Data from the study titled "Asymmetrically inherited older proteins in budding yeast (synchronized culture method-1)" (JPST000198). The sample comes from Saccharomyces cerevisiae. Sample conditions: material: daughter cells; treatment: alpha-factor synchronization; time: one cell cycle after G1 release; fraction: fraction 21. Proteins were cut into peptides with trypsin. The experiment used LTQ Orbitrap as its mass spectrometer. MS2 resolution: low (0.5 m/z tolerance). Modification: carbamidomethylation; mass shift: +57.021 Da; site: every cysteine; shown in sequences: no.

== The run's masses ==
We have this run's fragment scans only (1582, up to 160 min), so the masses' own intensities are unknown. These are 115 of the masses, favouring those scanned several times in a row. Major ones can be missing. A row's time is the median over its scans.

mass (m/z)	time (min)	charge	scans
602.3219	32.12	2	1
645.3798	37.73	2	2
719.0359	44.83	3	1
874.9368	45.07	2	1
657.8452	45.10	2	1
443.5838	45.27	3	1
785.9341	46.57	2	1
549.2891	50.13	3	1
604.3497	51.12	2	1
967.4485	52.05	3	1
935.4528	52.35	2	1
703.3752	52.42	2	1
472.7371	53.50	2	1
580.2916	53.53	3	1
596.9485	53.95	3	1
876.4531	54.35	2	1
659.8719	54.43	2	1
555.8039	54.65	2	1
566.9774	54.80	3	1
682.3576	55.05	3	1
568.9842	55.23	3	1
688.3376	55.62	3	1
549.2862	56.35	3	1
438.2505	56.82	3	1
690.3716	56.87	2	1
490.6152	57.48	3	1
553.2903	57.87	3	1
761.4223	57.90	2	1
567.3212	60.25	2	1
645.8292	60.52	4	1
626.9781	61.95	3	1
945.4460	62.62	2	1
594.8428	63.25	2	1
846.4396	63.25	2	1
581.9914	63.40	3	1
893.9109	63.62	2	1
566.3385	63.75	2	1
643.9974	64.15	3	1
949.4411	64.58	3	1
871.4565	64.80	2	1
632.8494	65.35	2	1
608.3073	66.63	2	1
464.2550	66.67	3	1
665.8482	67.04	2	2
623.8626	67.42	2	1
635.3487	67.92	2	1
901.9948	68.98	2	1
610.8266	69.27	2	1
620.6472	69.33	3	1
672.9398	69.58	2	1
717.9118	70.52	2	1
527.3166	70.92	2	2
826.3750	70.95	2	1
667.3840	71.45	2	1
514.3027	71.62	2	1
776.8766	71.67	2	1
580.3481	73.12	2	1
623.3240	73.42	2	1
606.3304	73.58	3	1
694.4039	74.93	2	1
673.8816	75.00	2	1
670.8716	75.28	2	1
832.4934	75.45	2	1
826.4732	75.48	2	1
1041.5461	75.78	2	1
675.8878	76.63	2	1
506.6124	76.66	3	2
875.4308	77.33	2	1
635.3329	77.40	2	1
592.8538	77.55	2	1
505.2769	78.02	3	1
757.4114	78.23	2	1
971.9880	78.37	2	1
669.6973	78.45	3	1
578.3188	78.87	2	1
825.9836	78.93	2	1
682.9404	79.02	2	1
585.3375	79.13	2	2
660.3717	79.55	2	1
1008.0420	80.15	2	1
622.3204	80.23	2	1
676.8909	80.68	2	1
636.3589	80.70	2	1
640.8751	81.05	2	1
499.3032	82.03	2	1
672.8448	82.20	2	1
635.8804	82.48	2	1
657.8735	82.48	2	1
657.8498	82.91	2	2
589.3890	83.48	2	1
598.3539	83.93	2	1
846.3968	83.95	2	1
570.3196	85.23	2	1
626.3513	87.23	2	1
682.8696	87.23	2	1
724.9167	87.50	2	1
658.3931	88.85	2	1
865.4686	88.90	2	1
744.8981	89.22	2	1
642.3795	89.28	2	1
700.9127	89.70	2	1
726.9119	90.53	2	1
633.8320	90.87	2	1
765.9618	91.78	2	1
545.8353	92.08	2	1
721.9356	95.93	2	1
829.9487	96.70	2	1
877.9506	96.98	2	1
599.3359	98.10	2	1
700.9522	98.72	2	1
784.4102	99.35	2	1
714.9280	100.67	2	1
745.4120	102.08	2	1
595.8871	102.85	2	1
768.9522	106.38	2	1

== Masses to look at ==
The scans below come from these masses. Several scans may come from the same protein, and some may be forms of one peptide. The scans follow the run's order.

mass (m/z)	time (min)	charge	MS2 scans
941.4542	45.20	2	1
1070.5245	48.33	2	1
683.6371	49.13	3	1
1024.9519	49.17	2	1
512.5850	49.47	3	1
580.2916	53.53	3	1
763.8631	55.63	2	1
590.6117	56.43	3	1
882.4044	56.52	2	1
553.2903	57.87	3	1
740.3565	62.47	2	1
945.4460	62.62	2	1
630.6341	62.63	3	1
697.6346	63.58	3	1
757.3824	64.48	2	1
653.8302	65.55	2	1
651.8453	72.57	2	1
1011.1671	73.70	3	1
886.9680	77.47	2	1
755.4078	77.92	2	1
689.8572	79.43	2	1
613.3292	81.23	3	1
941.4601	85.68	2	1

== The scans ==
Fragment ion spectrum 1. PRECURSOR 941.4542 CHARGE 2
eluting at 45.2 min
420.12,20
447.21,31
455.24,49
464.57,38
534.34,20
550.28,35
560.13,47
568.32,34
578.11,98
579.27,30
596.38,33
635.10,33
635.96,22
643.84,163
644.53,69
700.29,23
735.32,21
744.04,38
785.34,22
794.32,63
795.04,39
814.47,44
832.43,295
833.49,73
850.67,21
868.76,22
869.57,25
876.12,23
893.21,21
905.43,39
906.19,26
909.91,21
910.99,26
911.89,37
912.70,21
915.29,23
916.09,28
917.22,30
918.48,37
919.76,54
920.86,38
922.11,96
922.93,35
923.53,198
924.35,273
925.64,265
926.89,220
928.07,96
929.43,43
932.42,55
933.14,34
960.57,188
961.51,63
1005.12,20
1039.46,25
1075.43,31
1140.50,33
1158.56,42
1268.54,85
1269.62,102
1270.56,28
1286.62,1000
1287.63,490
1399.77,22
Potential peptides:
  MYTSIPNDKPGGSSQATK: 99%
What each peak is: 1286.62 -> y13, 1287.63 -> y13 isotope, 832.43 -> y9, 960.57 -> y10, 643.84 -> y13(2+), 1269.62 -> y13-NH3, 578.11 -> b5-H2O, 922.11 -> b8, 1268.54 -> y13-H2O, 833.49 -> y9 isotope, 961.51 -> y10 isotope, 455.24 -> a4, 814.47 -> y9-H2O, 905.43 -> b8-NH3, 922.93 -> b8 isotope, 568.32 -> a5, 596.38 -> b5, 1075.43 -> y11, 447.21 -> y4, 579.27 -> b5-H2O isotope, 1270.56 -> y13-NH3 isotope, 1399.77 -> y14, 735.32 -> y8, 534.34 -> y5

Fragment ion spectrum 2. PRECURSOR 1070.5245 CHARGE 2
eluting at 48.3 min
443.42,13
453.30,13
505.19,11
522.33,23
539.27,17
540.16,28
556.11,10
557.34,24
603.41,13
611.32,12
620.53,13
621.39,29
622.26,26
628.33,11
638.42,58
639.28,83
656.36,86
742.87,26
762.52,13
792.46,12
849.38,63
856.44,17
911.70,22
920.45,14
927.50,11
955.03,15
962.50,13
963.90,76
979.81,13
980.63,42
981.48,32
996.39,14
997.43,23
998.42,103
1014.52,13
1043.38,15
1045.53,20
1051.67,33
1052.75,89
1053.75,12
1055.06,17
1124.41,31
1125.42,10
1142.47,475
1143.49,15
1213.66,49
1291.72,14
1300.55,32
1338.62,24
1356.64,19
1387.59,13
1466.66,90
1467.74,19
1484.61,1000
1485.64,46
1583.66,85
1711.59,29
Potential peptides:
  NVSQGAVPSSAPPVSGGNYSHK: 99%
What each peak is: 1484.61 -> y15, 1142.47 -> y11, 998.42 -> b11, 1466.66 -> y15-H2O, 656.36 -> b7, 1583.66 -> y16, 639.28 -> b7-NH3, 963.90 -> y20(2+), 849.38 -> y8, 638.42 -> b7-H2O, 1213.66 -> y12, 1485.64 -> y15 isotope, 1300.55 -> y13, 1124.41 -> y11-H2O, 1711.59 -> y18, 540.16 -> b6-NH3, 742.87 -> y15(2+), 557.34 -> b6, 997.43 -> b21(2+), 1045.53 -> y10, 1467.74 -> y15-H2O isotope, 1143.49 -> y11 isotope

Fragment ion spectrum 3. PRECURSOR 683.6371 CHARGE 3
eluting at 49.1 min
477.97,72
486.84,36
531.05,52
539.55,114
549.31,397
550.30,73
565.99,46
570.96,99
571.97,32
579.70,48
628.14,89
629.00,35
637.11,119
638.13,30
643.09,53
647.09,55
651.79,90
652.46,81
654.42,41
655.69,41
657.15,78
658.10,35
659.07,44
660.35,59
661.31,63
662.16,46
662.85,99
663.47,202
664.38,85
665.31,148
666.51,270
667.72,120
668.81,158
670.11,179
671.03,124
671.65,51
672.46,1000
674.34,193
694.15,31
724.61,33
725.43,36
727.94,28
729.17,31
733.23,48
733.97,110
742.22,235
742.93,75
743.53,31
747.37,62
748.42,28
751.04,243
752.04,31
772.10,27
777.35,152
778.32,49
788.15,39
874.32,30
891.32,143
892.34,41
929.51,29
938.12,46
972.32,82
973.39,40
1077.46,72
Potential peptides:
  YSSHNTGPQWNNNPYNR: 99%
What each peak is: 549.31 -> y4, 751.04 -> b13(2+), 663.47 -> y5, 777.35 -> y6, 891.32 -> y7, 637.11 -> b11(2+), 539.55 -> y8(2+), 651.79 -> y10(2+), 664.38 -> y5 isotope, 972.32 -> b9, 550.30 -> y4 isotope, 1077.46 -> y8, 747.37 -> b7, 778.32 -> y6 isotope, 892.34 -> y7 isotope, 973.39 -> b9 isotope, 748.42 -> b7 isotope

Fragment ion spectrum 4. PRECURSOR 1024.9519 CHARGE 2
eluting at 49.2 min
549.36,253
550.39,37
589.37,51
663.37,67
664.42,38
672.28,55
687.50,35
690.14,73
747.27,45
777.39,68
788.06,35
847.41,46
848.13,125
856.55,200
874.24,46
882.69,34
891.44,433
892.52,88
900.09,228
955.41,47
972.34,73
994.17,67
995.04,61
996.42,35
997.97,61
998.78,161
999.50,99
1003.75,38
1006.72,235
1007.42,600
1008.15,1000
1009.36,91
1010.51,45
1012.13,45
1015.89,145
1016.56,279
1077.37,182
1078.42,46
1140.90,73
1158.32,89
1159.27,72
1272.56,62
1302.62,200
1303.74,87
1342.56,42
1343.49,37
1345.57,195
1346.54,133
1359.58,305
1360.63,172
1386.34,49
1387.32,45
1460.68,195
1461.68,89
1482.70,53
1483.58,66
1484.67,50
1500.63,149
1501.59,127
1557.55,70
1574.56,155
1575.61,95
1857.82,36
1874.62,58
The same neutral mass as scan 3, at another charge and at about the same time. The peaks in common include scan 3's b7, b9, y4, y5, y6, y7 and y8.
Potential peptides:
  YSSHNTGPQWNNNPYNR: 99%
What each peak is: 891.44 -> y7, 1359.58 -> y11, 549.36 -> y4, 900.09 -> y15(2+), 856.55 -> y14(2+), 1302.62 -> y10, 1460.68 -> y12, 1077.37 -> y8, 1360.63 -> y11 isotope, 1574.56 -> y13, 1500.63 -> b13, 1015.89 -> p-H2O(2+), 1501.59 -> b13 isotope, 1575.61 -> y13 isotope, 1461.68 -> y12 isotope, 892.52 -> y7 isotope, 1303.74 -> y10 isotope, 690.14 -> b6, 972.34 -> b9, 777.39 -> y6, 663.37 -> y5, 1483.58 -> b13-NH3, 1272.56 -> b11, 672.28 -> b6-H2O, 1482.70 -> b13-H2O, 589.37 -> b5, 1484.67 -> b13-NH3 isotope, 955.41 -> b9-NH3, 847.41 -> y14-H2O(2+), 1078.42 -> y8 isotope, 747.27 -> b7, 1342.56 -> y11-NH3, 664.42 -> y5 isotope, 550.39 -> y4 isotope, 1343.49 -> y11-NH3 isotope, 1857.82 -> b16-NH3, 788.06 -> y13(2+)

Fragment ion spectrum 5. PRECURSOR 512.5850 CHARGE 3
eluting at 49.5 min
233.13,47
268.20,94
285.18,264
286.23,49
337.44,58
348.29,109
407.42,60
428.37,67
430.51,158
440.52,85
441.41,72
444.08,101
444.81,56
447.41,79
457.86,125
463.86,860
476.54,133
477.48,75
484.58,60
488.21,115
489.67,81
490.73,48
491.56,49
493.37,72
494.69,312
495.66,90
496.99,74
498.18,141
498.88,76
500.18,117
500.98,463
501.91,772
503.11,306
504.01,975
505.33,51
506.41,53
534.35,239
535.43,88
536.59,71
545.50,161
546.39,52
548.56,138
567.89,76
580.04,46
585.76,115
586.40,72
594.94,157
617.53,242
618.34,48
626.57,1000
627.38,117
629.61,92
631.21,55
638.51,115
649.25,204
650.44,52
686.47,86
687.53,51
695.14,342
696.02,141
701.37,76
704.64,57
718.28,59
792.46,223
Potential peptides:
  FHRPYWDSVSNK: 99%
What each peak is: 626.57 -> y10(2+), 463.86 -> y11(3+), 501.91 -> b7(2+), 695.14 -> y11(2+), 285.18 -> b2, 534.35 -> y5, 649.25 -> y6, 545.50 -> b8(2+), 594.94 -> b9(2+), 548.56 -> y9(2+), 500.18 -> y8(2+), 638.51 -> b10(2+), 348.29 -> y3, 535.43 -> y5 isotope, 447.41 -> y4, 701.37 -> b5, 650.44 -> y6 isotope

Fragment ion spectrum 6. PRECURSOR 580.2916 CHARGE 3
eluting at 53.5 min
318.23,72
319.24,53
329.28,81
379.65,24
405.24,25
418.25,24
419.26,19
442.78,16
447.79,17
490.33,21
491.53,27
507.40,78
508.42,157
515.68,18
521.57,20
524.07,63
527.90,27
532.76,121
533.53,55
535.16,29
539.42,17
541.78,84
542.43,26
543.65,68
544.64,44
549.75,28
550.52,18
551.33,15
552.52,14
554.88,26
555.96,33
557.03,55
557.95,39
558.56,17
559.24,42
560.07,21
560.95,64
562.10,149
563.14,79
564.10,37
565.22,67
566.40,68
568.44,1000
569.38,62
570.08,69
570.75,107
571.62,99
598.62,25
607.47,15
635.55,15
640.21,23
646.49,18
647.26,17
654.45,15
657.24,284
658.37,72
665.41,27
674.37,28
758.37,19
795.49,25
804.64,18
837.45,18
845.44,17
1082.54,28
Potential peptides:
  MGKPFIYGSTPQQER: 99%
What each peak is: 657.24 -> y5, 532.76 -> b10-H2O(2+), 541.78 -> b10(2+), 329.28 -> y5(2+), 658.37 -> y5 isotope, 674.37 -> b6, 1082.54 -> b10, 837.45 -> b7, 845.44 -> y7

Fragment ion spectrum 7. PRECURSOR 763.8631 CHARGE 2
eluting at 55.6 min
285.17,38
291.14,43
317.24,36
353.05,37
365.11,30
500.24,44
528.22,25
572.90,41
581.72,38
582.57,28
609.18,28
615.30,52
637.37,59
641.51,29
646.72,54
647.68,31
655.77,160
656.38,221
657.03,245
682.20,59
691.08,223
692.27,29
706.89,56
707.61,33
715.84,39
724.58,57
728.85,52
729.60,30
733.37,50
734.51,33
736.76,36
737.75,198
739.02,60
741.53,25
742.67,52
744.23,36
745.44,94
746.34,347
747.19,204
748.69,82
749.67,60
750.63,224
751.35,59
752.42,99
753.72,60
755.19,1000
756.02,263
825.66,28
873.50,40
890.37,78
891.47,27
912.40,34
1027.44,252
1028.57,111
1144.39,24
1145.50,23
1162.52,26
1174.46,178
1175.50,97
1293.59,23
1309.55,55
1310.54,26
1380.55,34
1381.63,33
Potential peptides:
  NTHFHQFSYFAK: 99%
What each peak is: 755.19 -> p-H2O(2+), 1027.44 -> y8, 691.08 -> b11(2+), 656.38 -> y10(2+), 1174.46 -> y9, 1028.57 -> y8 isotope, 1175.50 -> y9 isotope, 745.44 -> y6-NH3, 890.37 -> y7, 637.37 -> b5, 706.89 -> y11(2+), 1309.55 -> b10, 615.30 -> y5, 500.24 -> b4, 353.05 -> b3, 744.23 -> y6-H2O, 1380.55 -> b11, 912.40 -> b7, 1381.63 -> b11 isotope, 365.11 -> y3, 609.18 -> a5, 891.47 -> y7 isotope, 1162.52 -> b9, 1310.54 -> b10 isotope, 528.22 -> y4, 1144.39 -> b9-H2O, 1293.59 -> y10-H2O

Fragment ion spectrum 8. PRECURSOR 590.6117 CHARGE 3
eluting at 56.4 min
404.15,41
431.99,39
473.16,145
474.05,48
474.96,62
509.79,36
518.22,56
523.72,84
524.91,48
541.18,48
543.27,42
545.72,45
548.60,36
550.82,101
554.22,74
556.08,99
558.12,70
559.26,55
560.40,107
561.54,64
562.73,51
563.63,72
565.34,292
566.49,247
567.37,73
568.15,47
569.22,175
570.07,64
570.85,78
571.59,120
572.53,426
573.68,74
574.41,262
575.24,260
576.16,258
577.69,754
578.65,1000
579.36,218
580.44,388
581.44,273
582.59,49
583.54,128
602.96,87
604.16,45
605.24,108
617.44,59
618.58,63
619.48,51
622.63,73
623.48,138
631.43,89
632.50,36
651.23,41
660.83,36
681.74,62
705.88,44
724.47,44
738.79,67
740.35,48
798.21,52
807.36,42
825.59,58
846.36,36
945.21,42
Potential peptides:
  HCGISCMVTTGGTNLR(+6.02): 99%
What each peak is: 565.34 -> b10-H2O(2+), 574.41 -> b10(2+), 473.16 -> b8(2+), 623.48 -> y6, 631.43 -> b12(2+), 602.96 -> b11(2+), 523.72 -> b9(2+), 825.59 -> y8, 724.47 -> y7, 846.36 -> b7

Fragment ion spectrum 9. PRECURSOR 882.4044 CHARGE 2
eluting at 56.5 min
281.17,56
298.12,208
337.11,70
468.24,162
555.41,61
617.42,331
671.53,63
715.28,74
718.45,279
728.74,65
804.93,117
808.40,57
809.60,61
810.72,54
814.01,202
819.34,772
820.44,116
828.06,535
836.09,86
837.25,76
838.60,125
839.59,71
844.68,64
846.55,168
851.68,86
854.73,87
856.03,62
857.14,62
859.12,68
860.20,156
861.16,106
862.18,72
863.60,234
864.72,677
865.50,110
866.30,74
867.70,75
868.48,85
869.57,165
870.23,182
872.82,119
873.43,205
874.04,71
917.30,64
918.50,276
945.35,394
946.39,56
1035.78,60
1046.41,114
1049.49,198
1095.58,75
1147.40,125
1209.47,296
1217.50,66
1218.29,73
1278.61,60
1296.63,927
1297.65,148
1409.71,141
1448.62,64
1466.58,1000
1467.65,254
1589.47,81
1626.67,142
Relative to scan 8, this peptide measures about 6.02 Da lighter. The peaks in common include scan 8's b7. Moved by the same mass: that scan's y6 to 617.42, y7 to 718.45, y8 to 819.34.
Potential peptides:
  HCGISCMVTTGGTNLR: 99%
What each peak is: 1466.58 -> y14, 1296.63 -> y12, 819.34 -> y8, 828.06 -> b7-H2O, 945.35 -> b8, 617.42 -> y6, 1209.47 -> y11, 718.45 -> y7, 918.50 -> y9, 1467.65 -> y14 isotope, 298.12 -> b2, 873.43 -> p-H2O(2+), 814.01 -> y15(2+), 1049.49 -> y10, 846.55 -> b7, 468.24 -> b4, 1297.65 -> y12 isotope, 1626.67 -> y15, 1409.71 -> y13, 1147.40 -> b10, 804.93 -> y15-H2O(2+), 820.44 -> y8 isotope, 1046.41 -> b9, 1589.47 -> b15, 715.28 -> b6, 337.11 -> b3-H2O, 917.30 -> a8, 555.41 -> b5, 1278.61 -> y12-H2O, 281.17 -> b2-NH3, 946.39 -> b8 isotope

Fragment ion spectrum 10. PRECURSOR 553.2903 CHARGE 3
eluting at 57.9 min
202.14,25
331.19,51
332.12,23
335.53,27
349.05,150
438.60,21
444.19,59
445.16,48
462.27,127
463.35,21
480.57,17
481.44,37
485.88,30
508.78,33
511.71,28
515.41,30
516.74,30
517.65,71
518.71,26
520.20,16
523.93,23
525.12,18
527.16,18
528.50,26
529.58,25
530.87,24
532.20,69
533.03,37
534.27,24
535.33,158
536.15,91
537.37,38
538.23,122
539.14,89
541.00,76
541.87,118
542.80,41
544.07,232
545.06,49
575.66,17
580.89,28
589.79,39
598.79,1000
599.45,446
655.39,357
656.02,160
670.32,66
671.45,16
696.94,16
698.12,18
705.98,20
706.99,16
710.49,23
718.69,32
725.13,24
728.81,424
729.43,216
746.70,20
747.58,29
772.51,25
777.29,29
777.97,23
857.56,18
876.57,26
Potential peptides:
  NSFIPSTQIPHSTTK: 99%
What each peak is: 598.79 -> y11(2+), 728.81 -> y13(2+), 655.39 -> y12(2+) or b12(2+), 349.05 -> b3 or y3, 462.27 -> b4, 670.32 -> y6, 444.19 -> b4-H2O, 772.51 -> y14(2+), 202.14 -> b2, 463.35 -> b4 isotope, 671.45 -> y6 isotope

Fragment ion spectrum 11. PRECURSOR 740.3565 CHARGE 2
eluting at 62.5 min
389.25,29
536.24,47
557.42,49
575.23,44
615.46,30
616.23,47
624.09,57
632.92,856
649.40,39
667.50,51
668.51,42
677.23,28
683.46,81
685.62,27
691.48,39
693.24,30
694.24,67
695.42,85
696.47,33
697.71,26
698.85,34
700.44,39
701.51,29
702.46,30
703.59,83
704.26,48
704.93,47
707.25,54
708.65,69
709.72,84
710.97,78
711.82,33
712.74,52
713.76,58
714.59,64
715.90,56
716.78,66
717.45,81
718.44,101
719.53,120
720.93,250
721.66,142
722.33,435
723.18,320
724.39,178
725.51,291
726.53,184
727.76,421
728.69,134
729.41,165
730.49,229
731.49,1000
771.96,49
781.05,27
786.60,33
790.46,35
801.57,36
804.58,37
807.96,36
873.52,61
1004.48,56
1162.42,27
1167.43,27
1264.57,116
Potential peptides:
  NTPYMSHLFAGNK: 99%
What each peak is: 731.49 -> p-H2O(2+), 632.92 -> y11(2+), 1264.57 -> y11, 683.46 -> y12(2+), 694.24 -> b6, 873.52 -> y8, 1004.48 -> y9, 536.24 -> y5, 649.40 -> y6, 389.25 -> y4, 677.23 -> b6-NH3, 1167.43 -> y10, 1162.42 -> b10

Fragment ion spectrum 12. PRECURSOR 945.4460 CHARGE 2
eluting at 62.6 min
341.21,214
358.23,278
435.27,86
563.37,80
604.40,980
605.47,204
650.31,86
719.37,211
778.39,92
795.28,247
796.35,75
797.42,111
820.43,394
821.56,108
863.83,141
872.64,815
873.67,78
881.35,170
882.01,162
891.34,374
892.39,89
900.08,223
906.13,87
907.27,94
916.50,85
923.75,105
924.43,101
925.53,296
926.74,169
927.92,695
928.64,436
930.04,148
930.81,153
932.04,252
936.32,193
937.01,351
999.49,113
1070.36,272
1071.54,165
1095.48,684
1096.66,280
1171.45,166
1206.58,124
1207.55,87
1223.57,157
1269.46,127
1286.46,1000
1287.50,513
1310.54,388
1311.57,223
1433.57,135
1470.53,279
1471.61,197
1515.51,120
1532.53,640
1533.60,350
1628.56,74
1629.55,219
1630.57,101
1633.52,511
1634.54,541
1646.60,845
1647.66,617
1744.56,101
Potential peptides:
  KQYCSQFGATDFVNPK: 99%
What each peak is: 1286.46 -> b11, 604.40 -> y5, 1646.60 -> b14, 1095.48 -> y10, 1532.53 -> b13, 1647.66 -> b14 isotope, 1634.54 -> y14 isotope, 1287.50 -> b11 isotope, 1633.52 -> y14, 820.43 -> y7, 1310.54 -> y12, 891.34 -> y8, 1533.60 -> b13 isotope, 1096.66 -> y10 isotope, 1470.53 -> y13, 358.23 -> y3, 1070.36 -> b9, 795.28 -> b6, 1311.57 -> y12 isotope, 1629.55 -> b14-NH3, 719.37 -> y6, 605.47 -> y5 isotope, 1471.61 -> y13 isotope, 936.32 -> p-H2O(2+), 881.35 -> y15(2+), 1171.45 -> b10, 1071.54 -> b9 isotope, 1223.57 -> y11, 1433.57 -> b12, 1269.46 -> b11-NH3, 1206.58 -> y11-NH3, 1515.51 -> b13-NH3, 999.49 -> b8, 821.56 -> y7 isotope, 924.43 -> b7-H2O, 1630.57 -> b14-NH3 isotope, 892.39 -> y8 isotope, 1207.55 -> y11-NH3 isotope, 650.31 -> b5-NH3, 796.35 -> b6 isotope, 1628.56 -> b14-H2O

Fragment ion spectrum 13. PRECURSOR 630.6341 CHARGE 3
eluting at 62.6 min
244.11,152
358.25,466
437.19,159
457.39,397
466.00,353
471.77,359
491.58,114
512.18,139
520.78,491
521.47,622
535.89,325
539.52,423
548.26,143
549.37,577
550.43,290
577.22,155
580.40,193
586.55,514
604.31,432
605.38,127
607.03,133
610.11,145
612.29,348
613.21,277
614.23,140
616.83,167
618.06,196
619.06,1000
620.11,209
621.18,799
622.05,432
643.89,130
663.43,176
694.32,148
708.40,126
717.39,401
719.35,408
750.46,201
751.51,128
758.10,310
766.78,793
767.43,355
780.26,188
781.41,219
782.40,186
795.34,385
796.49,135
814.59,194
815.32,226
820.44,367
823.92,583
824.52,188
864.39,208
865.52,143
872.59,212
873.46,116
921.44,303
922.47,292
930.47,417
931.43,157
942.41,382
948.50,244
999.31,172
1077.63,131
Same neutral mass as scan 12, at another charge and at about the same time. Shared peaks include that scan's b6, b8, y3, y5, y6 and y7.
Potential peptides:
  KQYCSQFGATDFVNPK: 99%
What each peak is: 766.78 -> b13(2+), 823.92 -> b14(2+), 586.55 -> b10(2+), 358.25 -> y3, 604.31 -> y5, 719.35 -> y6, 717.39 -> b12(2+), 457.39 -> y4, 795.34 -> b6, 942.41 -> b7, 820.44 -> y7, 471.77 -> b7(2+), 612.29 -> y11(2+), 535.89 -> b9(2+), 948.50 -> y9, 872.59 -> b15(2+) or y15-H2O(2+), 580.40 -> b4, 999.31 -> b8, 577.22 -> b10-H2O(2+), 244.11 -> y2, 548.26 -> y10(2+), 796.49 -> b6 isotope, 643.89 -> b11(2+), 605.38 -> y5 isotope, 708.40 -> b12-H2O(2+)

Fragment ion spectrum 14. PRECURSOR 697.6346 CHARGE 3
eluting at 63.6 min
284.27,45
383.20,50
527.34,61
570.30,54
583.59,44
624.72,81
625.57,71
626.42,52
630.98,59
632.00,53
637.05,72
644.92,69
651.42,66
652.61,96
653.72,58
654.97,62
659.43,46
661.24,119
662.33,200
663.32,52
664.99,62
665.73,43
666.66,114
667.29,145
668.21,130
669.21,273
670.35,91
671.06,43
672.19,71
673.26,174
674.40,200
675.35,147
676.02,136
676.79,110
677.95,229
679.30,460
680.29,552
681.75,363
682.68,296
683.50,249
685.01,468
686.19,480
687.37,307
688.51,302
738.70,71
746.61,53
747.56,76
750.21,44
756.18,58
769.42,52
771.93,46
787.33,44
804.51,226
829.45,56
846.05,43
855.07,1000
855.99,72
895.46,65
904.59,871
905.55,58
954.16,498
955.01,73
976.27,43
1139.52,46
Potential peptides:
  SPVVTNCGHYFCGSCFAK: 99%
What each peak is: 855.07 -> y14(2+), 904.59 -> y15(2+), 954.16 -> y16(2+), 669.21 -> y6, 804.51 -> y13(2+), 667.29 -> y11(2+), 670.35 -> y6 isotope, 747.56 -> y12(2+), 829.45 -> y7, 383.20 -> b4, 1139.52 -> y9, 284.27 -> b3, 976.27 -> y8

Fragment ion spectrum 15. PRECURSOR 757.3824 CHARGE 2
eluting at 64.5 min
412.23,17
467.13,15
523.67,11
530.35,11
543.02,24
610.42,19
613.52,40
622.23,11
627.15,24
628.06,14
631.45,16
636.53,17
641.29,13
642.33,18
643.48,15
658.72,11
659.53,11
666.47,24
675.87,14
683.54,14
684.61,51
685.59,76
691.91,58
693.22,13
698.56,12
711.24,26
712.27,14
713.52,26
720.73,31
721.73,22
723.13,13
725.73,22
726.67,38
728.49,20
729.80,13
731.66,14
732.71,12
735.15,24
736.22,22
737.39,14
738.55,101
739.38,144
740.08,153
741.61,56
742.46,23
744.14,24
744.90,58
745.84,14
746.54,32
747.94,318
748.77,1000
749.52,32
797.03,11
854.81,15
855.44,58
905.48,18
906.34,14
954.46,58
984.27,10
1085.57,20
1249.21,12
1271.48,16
Potential peptides:
  QNWMVSHTYLTK(+6.02): 99%
What each peak is: 748.77 -> p-H2O(2+), 954.46 -> y8, 746.54 -> b6

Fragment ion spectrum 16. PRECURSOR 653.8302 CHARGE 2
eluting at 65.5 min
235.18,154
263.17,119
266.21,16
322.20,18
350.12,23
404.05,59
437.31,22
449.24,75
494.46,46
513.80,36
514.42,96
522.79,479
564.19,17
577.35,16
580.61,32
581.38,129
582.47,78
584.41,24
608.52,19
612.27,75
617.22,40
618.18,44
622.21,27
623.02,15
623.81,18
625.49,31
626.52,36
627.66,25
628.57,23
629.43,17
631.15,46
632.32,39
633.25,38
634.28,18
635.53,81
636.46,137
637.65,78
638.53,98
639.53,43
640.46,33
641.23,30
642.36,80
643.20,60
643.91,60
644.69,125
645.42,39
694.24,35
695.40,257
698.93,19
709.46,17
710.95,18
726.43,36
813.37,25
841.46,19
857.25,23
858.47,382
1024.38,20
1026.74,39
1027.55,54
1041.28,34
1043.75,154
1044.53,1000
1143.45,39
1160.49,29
Potential peptides:
  YVWYNSGGNLK(+6.02): 99%
What each peak is: 1044.53 -> y9, 522.79 -> y9(2+), 858.47 -> y8, 695.40 -> y7, 235.18 -> a2, 581.38 -> y6, 644.69 -> p-H2O(2+), 263.17 -> b2, 449.24 -> b3, 612.27 -> b4, 1027.55 -> y9-NH3, 494.46 -> y5, 726.43 -> b5, 813.37 -> b6, 584.41 -> a4, 437.31 -> y4, 1024.38 -> b9-NH3, 266.21 -> y2

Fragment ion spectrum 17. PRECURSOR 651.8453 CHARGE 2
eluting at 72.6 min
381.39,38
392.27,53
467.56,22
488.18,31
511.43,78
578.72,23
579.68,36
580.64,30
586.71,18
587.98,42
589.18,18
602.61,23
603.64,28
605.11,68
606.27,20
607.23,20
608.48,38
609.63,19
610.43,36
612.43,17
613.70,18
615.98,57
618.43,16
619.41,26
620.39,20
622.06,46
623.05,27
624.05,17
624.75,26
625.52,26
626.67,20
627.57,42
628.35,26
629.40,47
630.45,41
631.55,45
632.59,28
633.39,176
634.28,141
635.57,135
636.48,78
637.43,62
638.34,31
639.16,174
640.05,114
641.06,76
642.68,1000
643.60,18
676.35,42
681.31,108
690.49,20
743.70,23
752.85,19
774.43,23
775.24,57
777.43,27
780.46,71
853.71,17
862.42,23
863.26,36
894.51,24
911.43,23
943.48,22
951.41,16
Potential peptides:
  QGSSYVAVLGMGK(+6.02): 99%
What each peak is: 642.68 -> p-H2O(2+), 681.31 -> y7, 780.46 -> y8, 775.24 -> b8-NH3, 610.43 -> y6, 774.43 -> b8-H2O, 943.48 -> y9

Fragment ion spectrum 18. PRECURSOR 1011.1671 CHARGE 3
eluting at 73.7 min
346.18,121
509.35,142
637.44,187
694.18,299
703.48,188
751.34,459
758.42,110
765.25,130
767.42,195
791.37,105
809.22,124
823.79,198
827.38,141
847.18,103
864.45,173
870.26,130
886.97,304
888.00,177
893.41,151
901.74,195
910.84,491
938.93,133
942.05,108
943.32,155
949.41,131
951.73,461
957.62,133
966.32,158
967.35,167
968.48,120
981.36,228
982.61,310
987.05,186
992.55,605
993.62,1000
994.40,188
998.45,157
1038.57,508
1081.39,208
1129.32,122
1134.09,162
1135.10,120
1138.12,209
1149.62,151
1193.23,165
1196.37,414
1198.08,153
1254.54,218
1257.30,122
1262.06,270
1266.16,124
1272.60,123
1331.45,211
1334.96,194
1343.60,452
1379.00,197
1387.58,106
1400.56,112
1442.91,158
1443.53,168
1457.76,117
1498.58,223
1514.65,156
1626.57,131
Potential peptides:
  QLQMQQLQMQQLQQQQQQQQYAQK: 99%
What each peak is: 951.73 -> y15(2+), 1343.60 -> b21(2+), 1262.06 -> b20(2+), 1498.58 -> b12, 1138.12 -> y18(2+), 1081.39 -> y17(2+), 823.79 -> y13(2+), 767.42 -> y12(2+), 703.48 -> y11(2+), 637.44 -> y5, 1134.09 -> b18(2+), 998.45 -> b8, 1198.08 -> b19(2+), 893.41 -> y7, 1149.62 -> y9, 509.35 -> y4, 765.25 -> y6, 870.26 -> b7, 1266.16 -> y20(2+), 346.18 -> y3, 942.05 -> b15(2+)

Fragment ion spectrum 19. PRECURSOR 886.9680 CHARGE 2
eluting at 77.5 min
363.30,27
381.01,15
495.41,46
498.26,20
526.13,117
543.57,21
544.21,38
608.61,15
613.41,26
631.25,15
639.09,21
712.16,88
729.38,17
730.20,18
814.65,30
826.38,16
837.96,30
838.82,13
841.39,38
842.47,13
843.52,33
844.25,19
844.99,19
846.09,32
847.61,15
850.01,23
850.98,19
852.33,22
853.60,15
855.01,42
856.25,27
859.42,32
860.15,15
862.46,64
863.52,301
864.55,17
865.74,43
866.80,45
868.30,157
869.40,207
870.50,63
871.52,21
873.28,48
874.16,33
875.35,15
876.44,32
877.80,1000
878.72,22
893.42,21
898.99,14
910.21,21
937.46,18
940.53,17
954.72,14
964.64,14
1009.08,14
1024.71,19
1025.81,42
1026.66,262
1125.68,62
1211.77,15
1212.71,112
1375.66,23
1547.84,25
Potential peptides:
  QPATYSVYPASISLNR(+6.02): 99%
What each peak is: 877.80 -> p-H2O(2+), 863.52 -> y8, 1026.66 -> y9, 1212.71 -> y11, 1125.68 -> y10, 495.41 -> y4, 544.21 -> b5-NH3, 1547.84 -> y14, 1375.66 -> y12, 893.42 -> b8-NH3, 864.55 -> y8 isotope, 729.38 -> b7-H2O

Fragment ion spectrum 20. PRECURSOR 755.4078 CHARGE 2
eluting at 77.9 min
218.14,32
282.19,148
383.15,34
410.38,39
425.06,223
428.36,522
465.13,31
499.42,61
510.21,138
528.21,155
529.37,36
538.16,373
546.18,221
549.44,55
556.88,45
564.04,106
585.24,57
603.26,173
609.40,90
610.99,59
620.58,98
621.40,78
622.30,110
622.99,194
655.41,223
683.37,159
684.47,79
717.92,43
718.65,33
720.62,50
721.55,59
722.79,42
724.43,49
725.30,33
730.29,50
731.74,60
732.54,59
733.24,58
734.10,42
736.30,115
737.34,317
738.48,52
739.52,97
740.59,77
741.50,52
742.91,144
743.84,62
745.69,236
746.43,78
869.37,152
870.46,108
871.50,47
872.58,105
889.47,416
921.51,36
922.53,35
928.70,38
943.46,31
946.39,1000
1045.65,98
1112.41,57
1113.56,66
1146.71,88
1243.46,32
Potential peptides:
  TVYTVGPATANFIR: 99%
What each peak is: 946.39 -> y9, 889.47 -> y8, 655.41 -> y12(2+), 546.18 -> b5-H2O, 603.26 -> b6-H2O or y5-NH3, 564.04 -> b5, 872.58 -> b9-H2O or y8-NH3, 620.58 -> y5, 1045.65 -> y10, 1146.71 -> y11, 746.43 -> p-H2O(2+), 721.55 -> y6, 549.44 -> y4, 465.13 -> b4, 943.46 -> b10-H2O

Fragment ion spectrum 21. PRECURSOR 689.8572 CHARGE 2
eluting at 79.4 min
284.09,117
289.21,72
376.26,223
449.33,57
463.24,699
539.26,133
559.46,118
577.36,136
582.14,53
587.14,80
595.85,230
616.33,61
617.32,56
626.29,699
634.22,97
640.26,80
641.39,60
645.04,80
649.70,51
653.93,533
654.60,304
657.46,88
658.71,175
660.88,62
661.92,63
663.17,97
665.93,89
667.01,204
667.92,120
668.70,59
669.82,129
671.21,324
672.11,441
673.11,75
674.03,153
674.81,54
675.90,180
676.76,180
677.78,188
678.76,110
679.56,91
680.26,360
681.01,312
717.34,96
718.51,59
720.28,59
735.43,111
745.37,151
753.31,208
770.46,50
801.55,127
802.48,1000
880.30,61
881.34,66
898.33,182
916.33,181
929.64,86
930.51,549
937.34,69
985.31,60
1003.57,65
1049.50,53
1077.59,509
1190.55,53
Potential peptides:
  TSIFQGLYSSNR(+6.02): 85%
What each peak is: 802.48 -> y7, 930.51 -> y8, 1077.59 -> y9, 595.85 -> y10(2+), 745.37 -> y6, 577.36 -> b5, 539.26 -> y9(2+), 559.46 -> b5-H2O, 634.22 -> b6, 616.33 -> b6-H2O, 449.33 -> b4, 1190.55 -> y10

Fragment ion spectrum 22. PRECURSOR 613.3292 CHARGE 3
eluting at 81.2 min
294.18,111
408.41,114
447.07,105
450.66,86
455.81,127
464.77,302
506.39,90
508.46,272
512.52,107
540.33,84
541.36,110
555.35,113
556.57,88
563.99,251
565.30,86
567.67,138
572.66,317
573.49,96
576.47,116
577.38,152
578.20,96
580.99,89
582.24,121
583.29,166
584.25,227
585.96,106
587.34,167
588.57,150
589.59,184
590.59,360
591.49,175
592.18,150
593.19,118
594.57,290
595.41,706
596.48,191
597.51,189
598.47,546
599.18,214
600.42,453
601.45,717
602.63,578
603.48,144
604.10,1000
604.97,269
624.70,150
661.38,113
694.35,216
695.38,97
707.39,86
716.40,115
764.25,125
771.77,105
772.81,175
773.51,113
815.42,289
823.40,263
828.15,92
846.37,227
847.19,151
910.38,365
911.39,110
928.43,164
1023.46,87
Potential peptides:
  KSNPYPQISESSLLFK: 99%
What each peak is: 910.38 -> y8, 572.66 -> b10(2+), 464.77 -> b8(2+), 815.42 -> b7, 508.46 -> b9(2+), 823.40 -> y7, 846.37 -> b15(2+) or y15-H2O(2+), 694.35 -> y6, 772.81 -> b14(2+), 928.43 -> b8, 455.81 -> y8(2+) or b8-H2O(2+), 576.47 -> y10(2+), 716.40 -> b13(2+), 408.41 -> b7(2+), 294.18 -> y2, 911.39 -> y8 isotope, 512.52 -> y9(2+), 695.38 -> y6 isotope, 1023.46 -> y9

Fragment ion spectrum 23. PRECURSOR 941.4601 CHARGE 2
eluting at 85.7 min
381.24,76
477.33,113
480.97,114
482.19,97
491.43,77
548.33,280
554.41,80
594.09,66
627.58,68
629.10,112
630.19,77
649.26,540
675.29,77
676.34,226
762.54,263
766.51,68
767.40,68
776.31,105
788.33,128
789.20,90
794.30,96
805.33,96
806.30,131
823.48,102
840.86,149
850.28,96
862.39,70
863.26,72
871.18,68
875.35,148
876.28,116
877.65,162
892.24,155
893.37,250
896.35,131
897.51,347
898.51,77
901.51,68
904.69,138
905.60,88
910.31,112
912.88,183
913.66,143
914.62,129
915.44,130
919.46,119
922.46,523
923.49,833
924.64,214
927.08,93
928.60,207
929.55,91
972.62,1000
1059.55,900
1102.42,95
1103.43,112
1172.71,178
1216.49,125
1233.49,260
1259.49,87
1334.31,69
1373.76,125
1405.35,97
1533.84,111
Potential peptides:
  NSFCNSLSPILTATNSR: 99%
What each peak is: 972.62 -> y9, 1059.55 -> y10, 649.26 -> y6, 548.33 -> y5, 762.54 -> y7, 1233.49 -> b11, 893.37 -> b8-NH3, 1172.71 -> y11, 892.24 -> b8-H2O, 840.86 -> y15(2+), 806.30 -> b7-NH3, 1216.49 -> b11-NH3, 1373.76 -> y13, 477.33 -> y4, 910.31 -> b8, 1103.43 -> b10-NH3, 1533.84 -> y14, 823.48 -> b7, 805.33 -> b7-H2O, 1102.42 -> b10-H2O, 1259.49 -> y12

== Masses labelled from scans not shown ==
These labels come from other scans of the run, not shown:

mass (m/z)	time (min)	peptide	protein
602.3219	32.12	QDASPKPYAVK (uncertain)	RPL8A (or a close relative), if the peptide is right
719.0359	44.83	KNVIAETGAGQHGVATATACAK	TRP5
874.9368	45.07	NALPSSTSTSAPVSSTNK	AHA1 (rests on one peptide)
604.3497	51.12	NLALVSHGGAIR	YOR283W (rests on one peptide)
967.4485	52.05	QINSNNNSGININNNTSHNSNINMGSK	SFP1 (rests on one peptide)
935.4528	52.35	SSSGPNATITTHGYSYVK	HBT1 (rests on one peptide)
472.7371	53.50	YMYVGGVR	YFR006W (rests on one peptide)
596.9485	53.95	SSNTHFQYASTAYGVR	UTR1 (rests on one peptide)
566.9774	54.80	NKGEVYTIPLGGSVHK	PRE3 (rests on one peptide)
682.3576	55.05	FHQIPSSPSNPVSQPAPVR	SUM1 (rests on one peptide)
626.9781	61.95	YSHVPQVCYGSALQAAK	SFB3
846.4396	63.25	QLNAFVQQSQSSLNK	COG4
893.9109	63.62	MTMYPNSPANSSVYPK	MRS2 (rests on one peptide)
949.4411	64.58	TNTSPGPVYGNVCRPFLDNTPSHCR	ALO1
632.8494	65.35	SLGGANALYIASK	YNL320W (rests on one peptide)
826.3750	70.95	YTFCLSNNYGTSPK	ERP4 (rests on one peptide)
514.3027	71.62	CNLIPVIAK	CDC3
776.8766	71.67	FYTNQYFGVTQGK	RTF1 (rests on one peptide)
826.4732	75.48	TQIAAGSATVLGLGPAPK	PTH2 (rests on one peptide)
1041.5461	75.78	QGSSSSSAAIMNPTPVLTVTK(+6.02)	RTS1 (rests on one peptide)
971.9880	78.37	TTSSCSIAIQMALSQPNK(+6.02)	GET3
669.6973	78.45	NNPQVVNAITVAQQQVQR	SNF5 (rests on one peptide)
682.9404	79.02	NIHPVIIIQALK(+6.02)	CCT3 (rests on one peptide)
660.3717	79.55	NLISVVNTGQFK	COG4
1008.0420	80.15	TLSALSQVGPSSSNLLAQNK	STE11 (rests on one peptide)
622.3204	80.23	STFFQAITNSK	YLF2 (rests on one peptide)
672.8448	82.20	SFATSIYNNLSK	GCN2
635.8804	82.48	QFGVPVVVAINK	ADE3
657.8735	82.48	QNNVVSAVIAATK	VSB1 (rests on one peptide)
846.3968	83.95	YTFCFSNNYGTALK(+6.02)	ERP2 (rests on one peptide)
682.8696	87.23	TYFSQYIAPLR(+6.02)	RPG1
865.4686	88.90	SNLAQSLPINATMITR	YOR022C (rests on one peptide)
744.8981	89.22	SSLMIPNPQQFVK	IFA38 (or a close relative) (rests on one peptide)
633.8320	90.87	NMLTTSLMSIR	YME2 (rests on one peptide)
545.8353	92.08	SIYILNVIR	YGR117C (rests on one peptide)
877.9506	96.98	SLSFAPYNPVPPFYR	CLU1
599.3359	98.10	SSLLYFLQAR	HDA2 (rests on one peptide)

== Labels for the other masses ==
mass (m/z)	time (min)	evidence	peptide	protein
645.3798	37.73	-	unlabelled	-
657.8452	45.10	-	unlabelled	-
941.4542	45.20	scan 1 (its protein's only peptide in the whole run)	MYTSIPNDKPGGSSQATK	EAF3 (rests on one peptide)
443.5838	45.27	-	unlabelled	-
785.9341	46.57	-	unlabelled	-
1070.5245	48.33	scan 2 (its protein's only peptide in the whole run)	NVSQGAVPSSAPPVSGGNYSHK	SEC3 (rests on one peptide)
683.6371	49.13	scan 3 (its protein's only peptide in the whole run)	YSSHNTGPQWNNNPYNR	MUD2 (rests on one peptide)
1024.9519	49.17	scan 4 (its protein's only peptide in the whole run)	YSSHNTGPQWNNNPYNR	MUD2 (rests on one peptide)
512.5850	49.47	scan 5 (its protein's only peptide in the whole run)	FHRPYWDSVSNK	CMK1 (rests on one peptide)
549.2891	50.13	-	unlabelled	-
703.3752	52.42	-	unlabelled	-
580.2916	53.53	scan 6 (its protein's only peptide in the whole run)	MGKPFIYGSTPQQER	SSL2 (rests on one peptide)
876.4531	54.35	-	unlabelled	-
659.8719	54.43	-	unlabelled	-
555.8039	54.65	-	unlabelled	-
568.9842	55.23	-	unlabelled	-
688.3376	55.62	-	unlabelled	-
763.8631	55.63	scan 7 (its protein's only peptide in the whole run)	NTHFHQFSYFAK	ERV46 (rests on one peptide)
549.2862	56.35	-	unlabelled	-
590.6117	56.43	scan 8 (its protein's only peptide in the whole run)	HCGISCMVTTGGTNLR(+6.02)	DHH1 (rests on one peptide)
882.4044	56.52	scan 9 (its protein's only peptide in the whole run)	HCGISCMVTTGGTNLR	DHH1 (rests on one peptide)
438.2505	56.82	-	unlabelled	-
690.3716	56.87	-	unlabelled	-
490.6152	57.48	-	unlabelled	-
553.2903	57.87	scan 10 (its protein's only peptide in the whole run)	NSFIPSTQIPHSTTK	TOD6 (rests on one peptide)
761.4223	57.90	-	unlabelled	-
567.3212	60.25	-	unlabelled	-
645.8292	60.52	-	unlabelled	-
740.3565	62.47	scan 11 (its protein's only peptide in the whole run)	NTPYMSHLFAGNK	UTP7 (rests on one peptide)
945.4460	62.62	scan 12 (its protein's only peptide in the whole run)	KQYCSQFGATDFVNPK	SFA1 (rests on one peptide)
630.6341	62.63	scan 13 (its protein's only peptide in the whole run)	KQYCSQFGATDFVNPK	SFA1 (rests on one peptide)
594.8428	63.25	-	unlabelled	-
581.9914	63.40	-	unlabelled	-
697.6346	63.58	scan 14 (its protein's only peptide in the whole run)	SPVVTNCGHYFCGSCFAK	CWC24 (rests on one peptide)
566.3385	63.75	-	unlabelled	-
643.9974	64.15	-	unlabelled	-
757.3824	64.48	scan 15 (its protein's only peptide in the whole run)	QNWMVSHTYLTK(+6.02)	MDM20 (rests on one peptide)
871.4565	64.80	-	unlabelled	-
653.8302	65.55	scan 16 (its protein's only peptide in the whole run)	YVWYNSGGNLK(+6.02)	TFA2 (rests on one peptide)
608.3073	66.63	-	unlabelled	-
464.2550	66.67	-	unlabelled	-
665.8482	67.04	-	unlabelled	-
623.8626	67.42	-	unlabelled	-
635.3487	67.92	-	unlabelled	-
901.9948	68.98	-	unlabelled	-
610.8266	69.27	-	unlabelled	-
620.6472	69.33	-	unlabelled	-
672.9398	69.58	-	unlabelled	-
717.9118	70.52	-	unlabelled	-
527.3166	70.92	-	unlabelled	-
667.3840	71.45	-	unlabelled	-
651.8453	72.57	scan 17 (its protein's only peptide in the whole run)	QGSSYVAVLGMGK(+6.02)	POP7 (rests on one peptide)
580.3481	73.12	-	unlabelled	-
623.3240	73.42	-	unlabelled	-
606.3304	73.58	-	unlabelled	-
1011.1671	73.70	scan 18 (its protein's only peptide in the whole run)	QLQMQQLQMQQLQQQQQQQQYAQK	YCK1 (rests on one peptide)
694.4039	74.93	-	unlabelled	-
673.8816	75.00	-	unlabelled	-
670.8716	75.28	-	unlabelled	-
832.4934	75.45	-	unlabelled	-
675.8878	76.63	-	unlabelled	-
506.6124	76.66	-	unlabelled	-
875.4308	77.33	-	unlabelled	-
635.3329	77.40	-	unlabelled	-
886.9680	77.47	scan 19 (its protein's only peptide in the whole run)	QPATYSVYPASISLNR(+6.02)	RFX1 (rests on one peptide)
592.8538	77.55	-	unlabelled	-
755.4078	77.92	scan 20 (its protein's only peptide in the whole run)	TVYTVGPATANFIR	HEM4 (rests on one peptide)
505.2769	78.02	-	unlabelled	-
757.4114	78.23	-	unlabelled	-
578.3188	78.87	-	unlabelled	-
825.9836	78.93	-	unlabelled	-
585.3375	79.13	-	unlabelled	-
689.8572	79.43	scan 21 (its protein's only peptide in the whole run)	TSIFQGLYSSNR(+6.02)	WHI2 (rests on one peptide)
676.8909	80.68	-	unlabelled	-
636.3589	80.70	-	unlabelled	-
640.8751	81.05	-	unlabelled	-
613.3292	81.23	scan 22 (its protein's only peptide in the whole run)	KSNPYPQISESSLLFK	NUP145 (rests on one peptide)
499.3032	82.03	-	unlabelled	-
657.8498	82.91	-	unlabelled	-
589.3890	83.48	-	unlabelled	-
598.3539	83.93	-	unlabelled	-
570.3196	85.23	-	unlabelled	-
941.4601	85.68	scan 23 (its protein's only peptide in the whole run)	NSFCNSLSPILTATNSR	KCS1 (rests on one peptide)
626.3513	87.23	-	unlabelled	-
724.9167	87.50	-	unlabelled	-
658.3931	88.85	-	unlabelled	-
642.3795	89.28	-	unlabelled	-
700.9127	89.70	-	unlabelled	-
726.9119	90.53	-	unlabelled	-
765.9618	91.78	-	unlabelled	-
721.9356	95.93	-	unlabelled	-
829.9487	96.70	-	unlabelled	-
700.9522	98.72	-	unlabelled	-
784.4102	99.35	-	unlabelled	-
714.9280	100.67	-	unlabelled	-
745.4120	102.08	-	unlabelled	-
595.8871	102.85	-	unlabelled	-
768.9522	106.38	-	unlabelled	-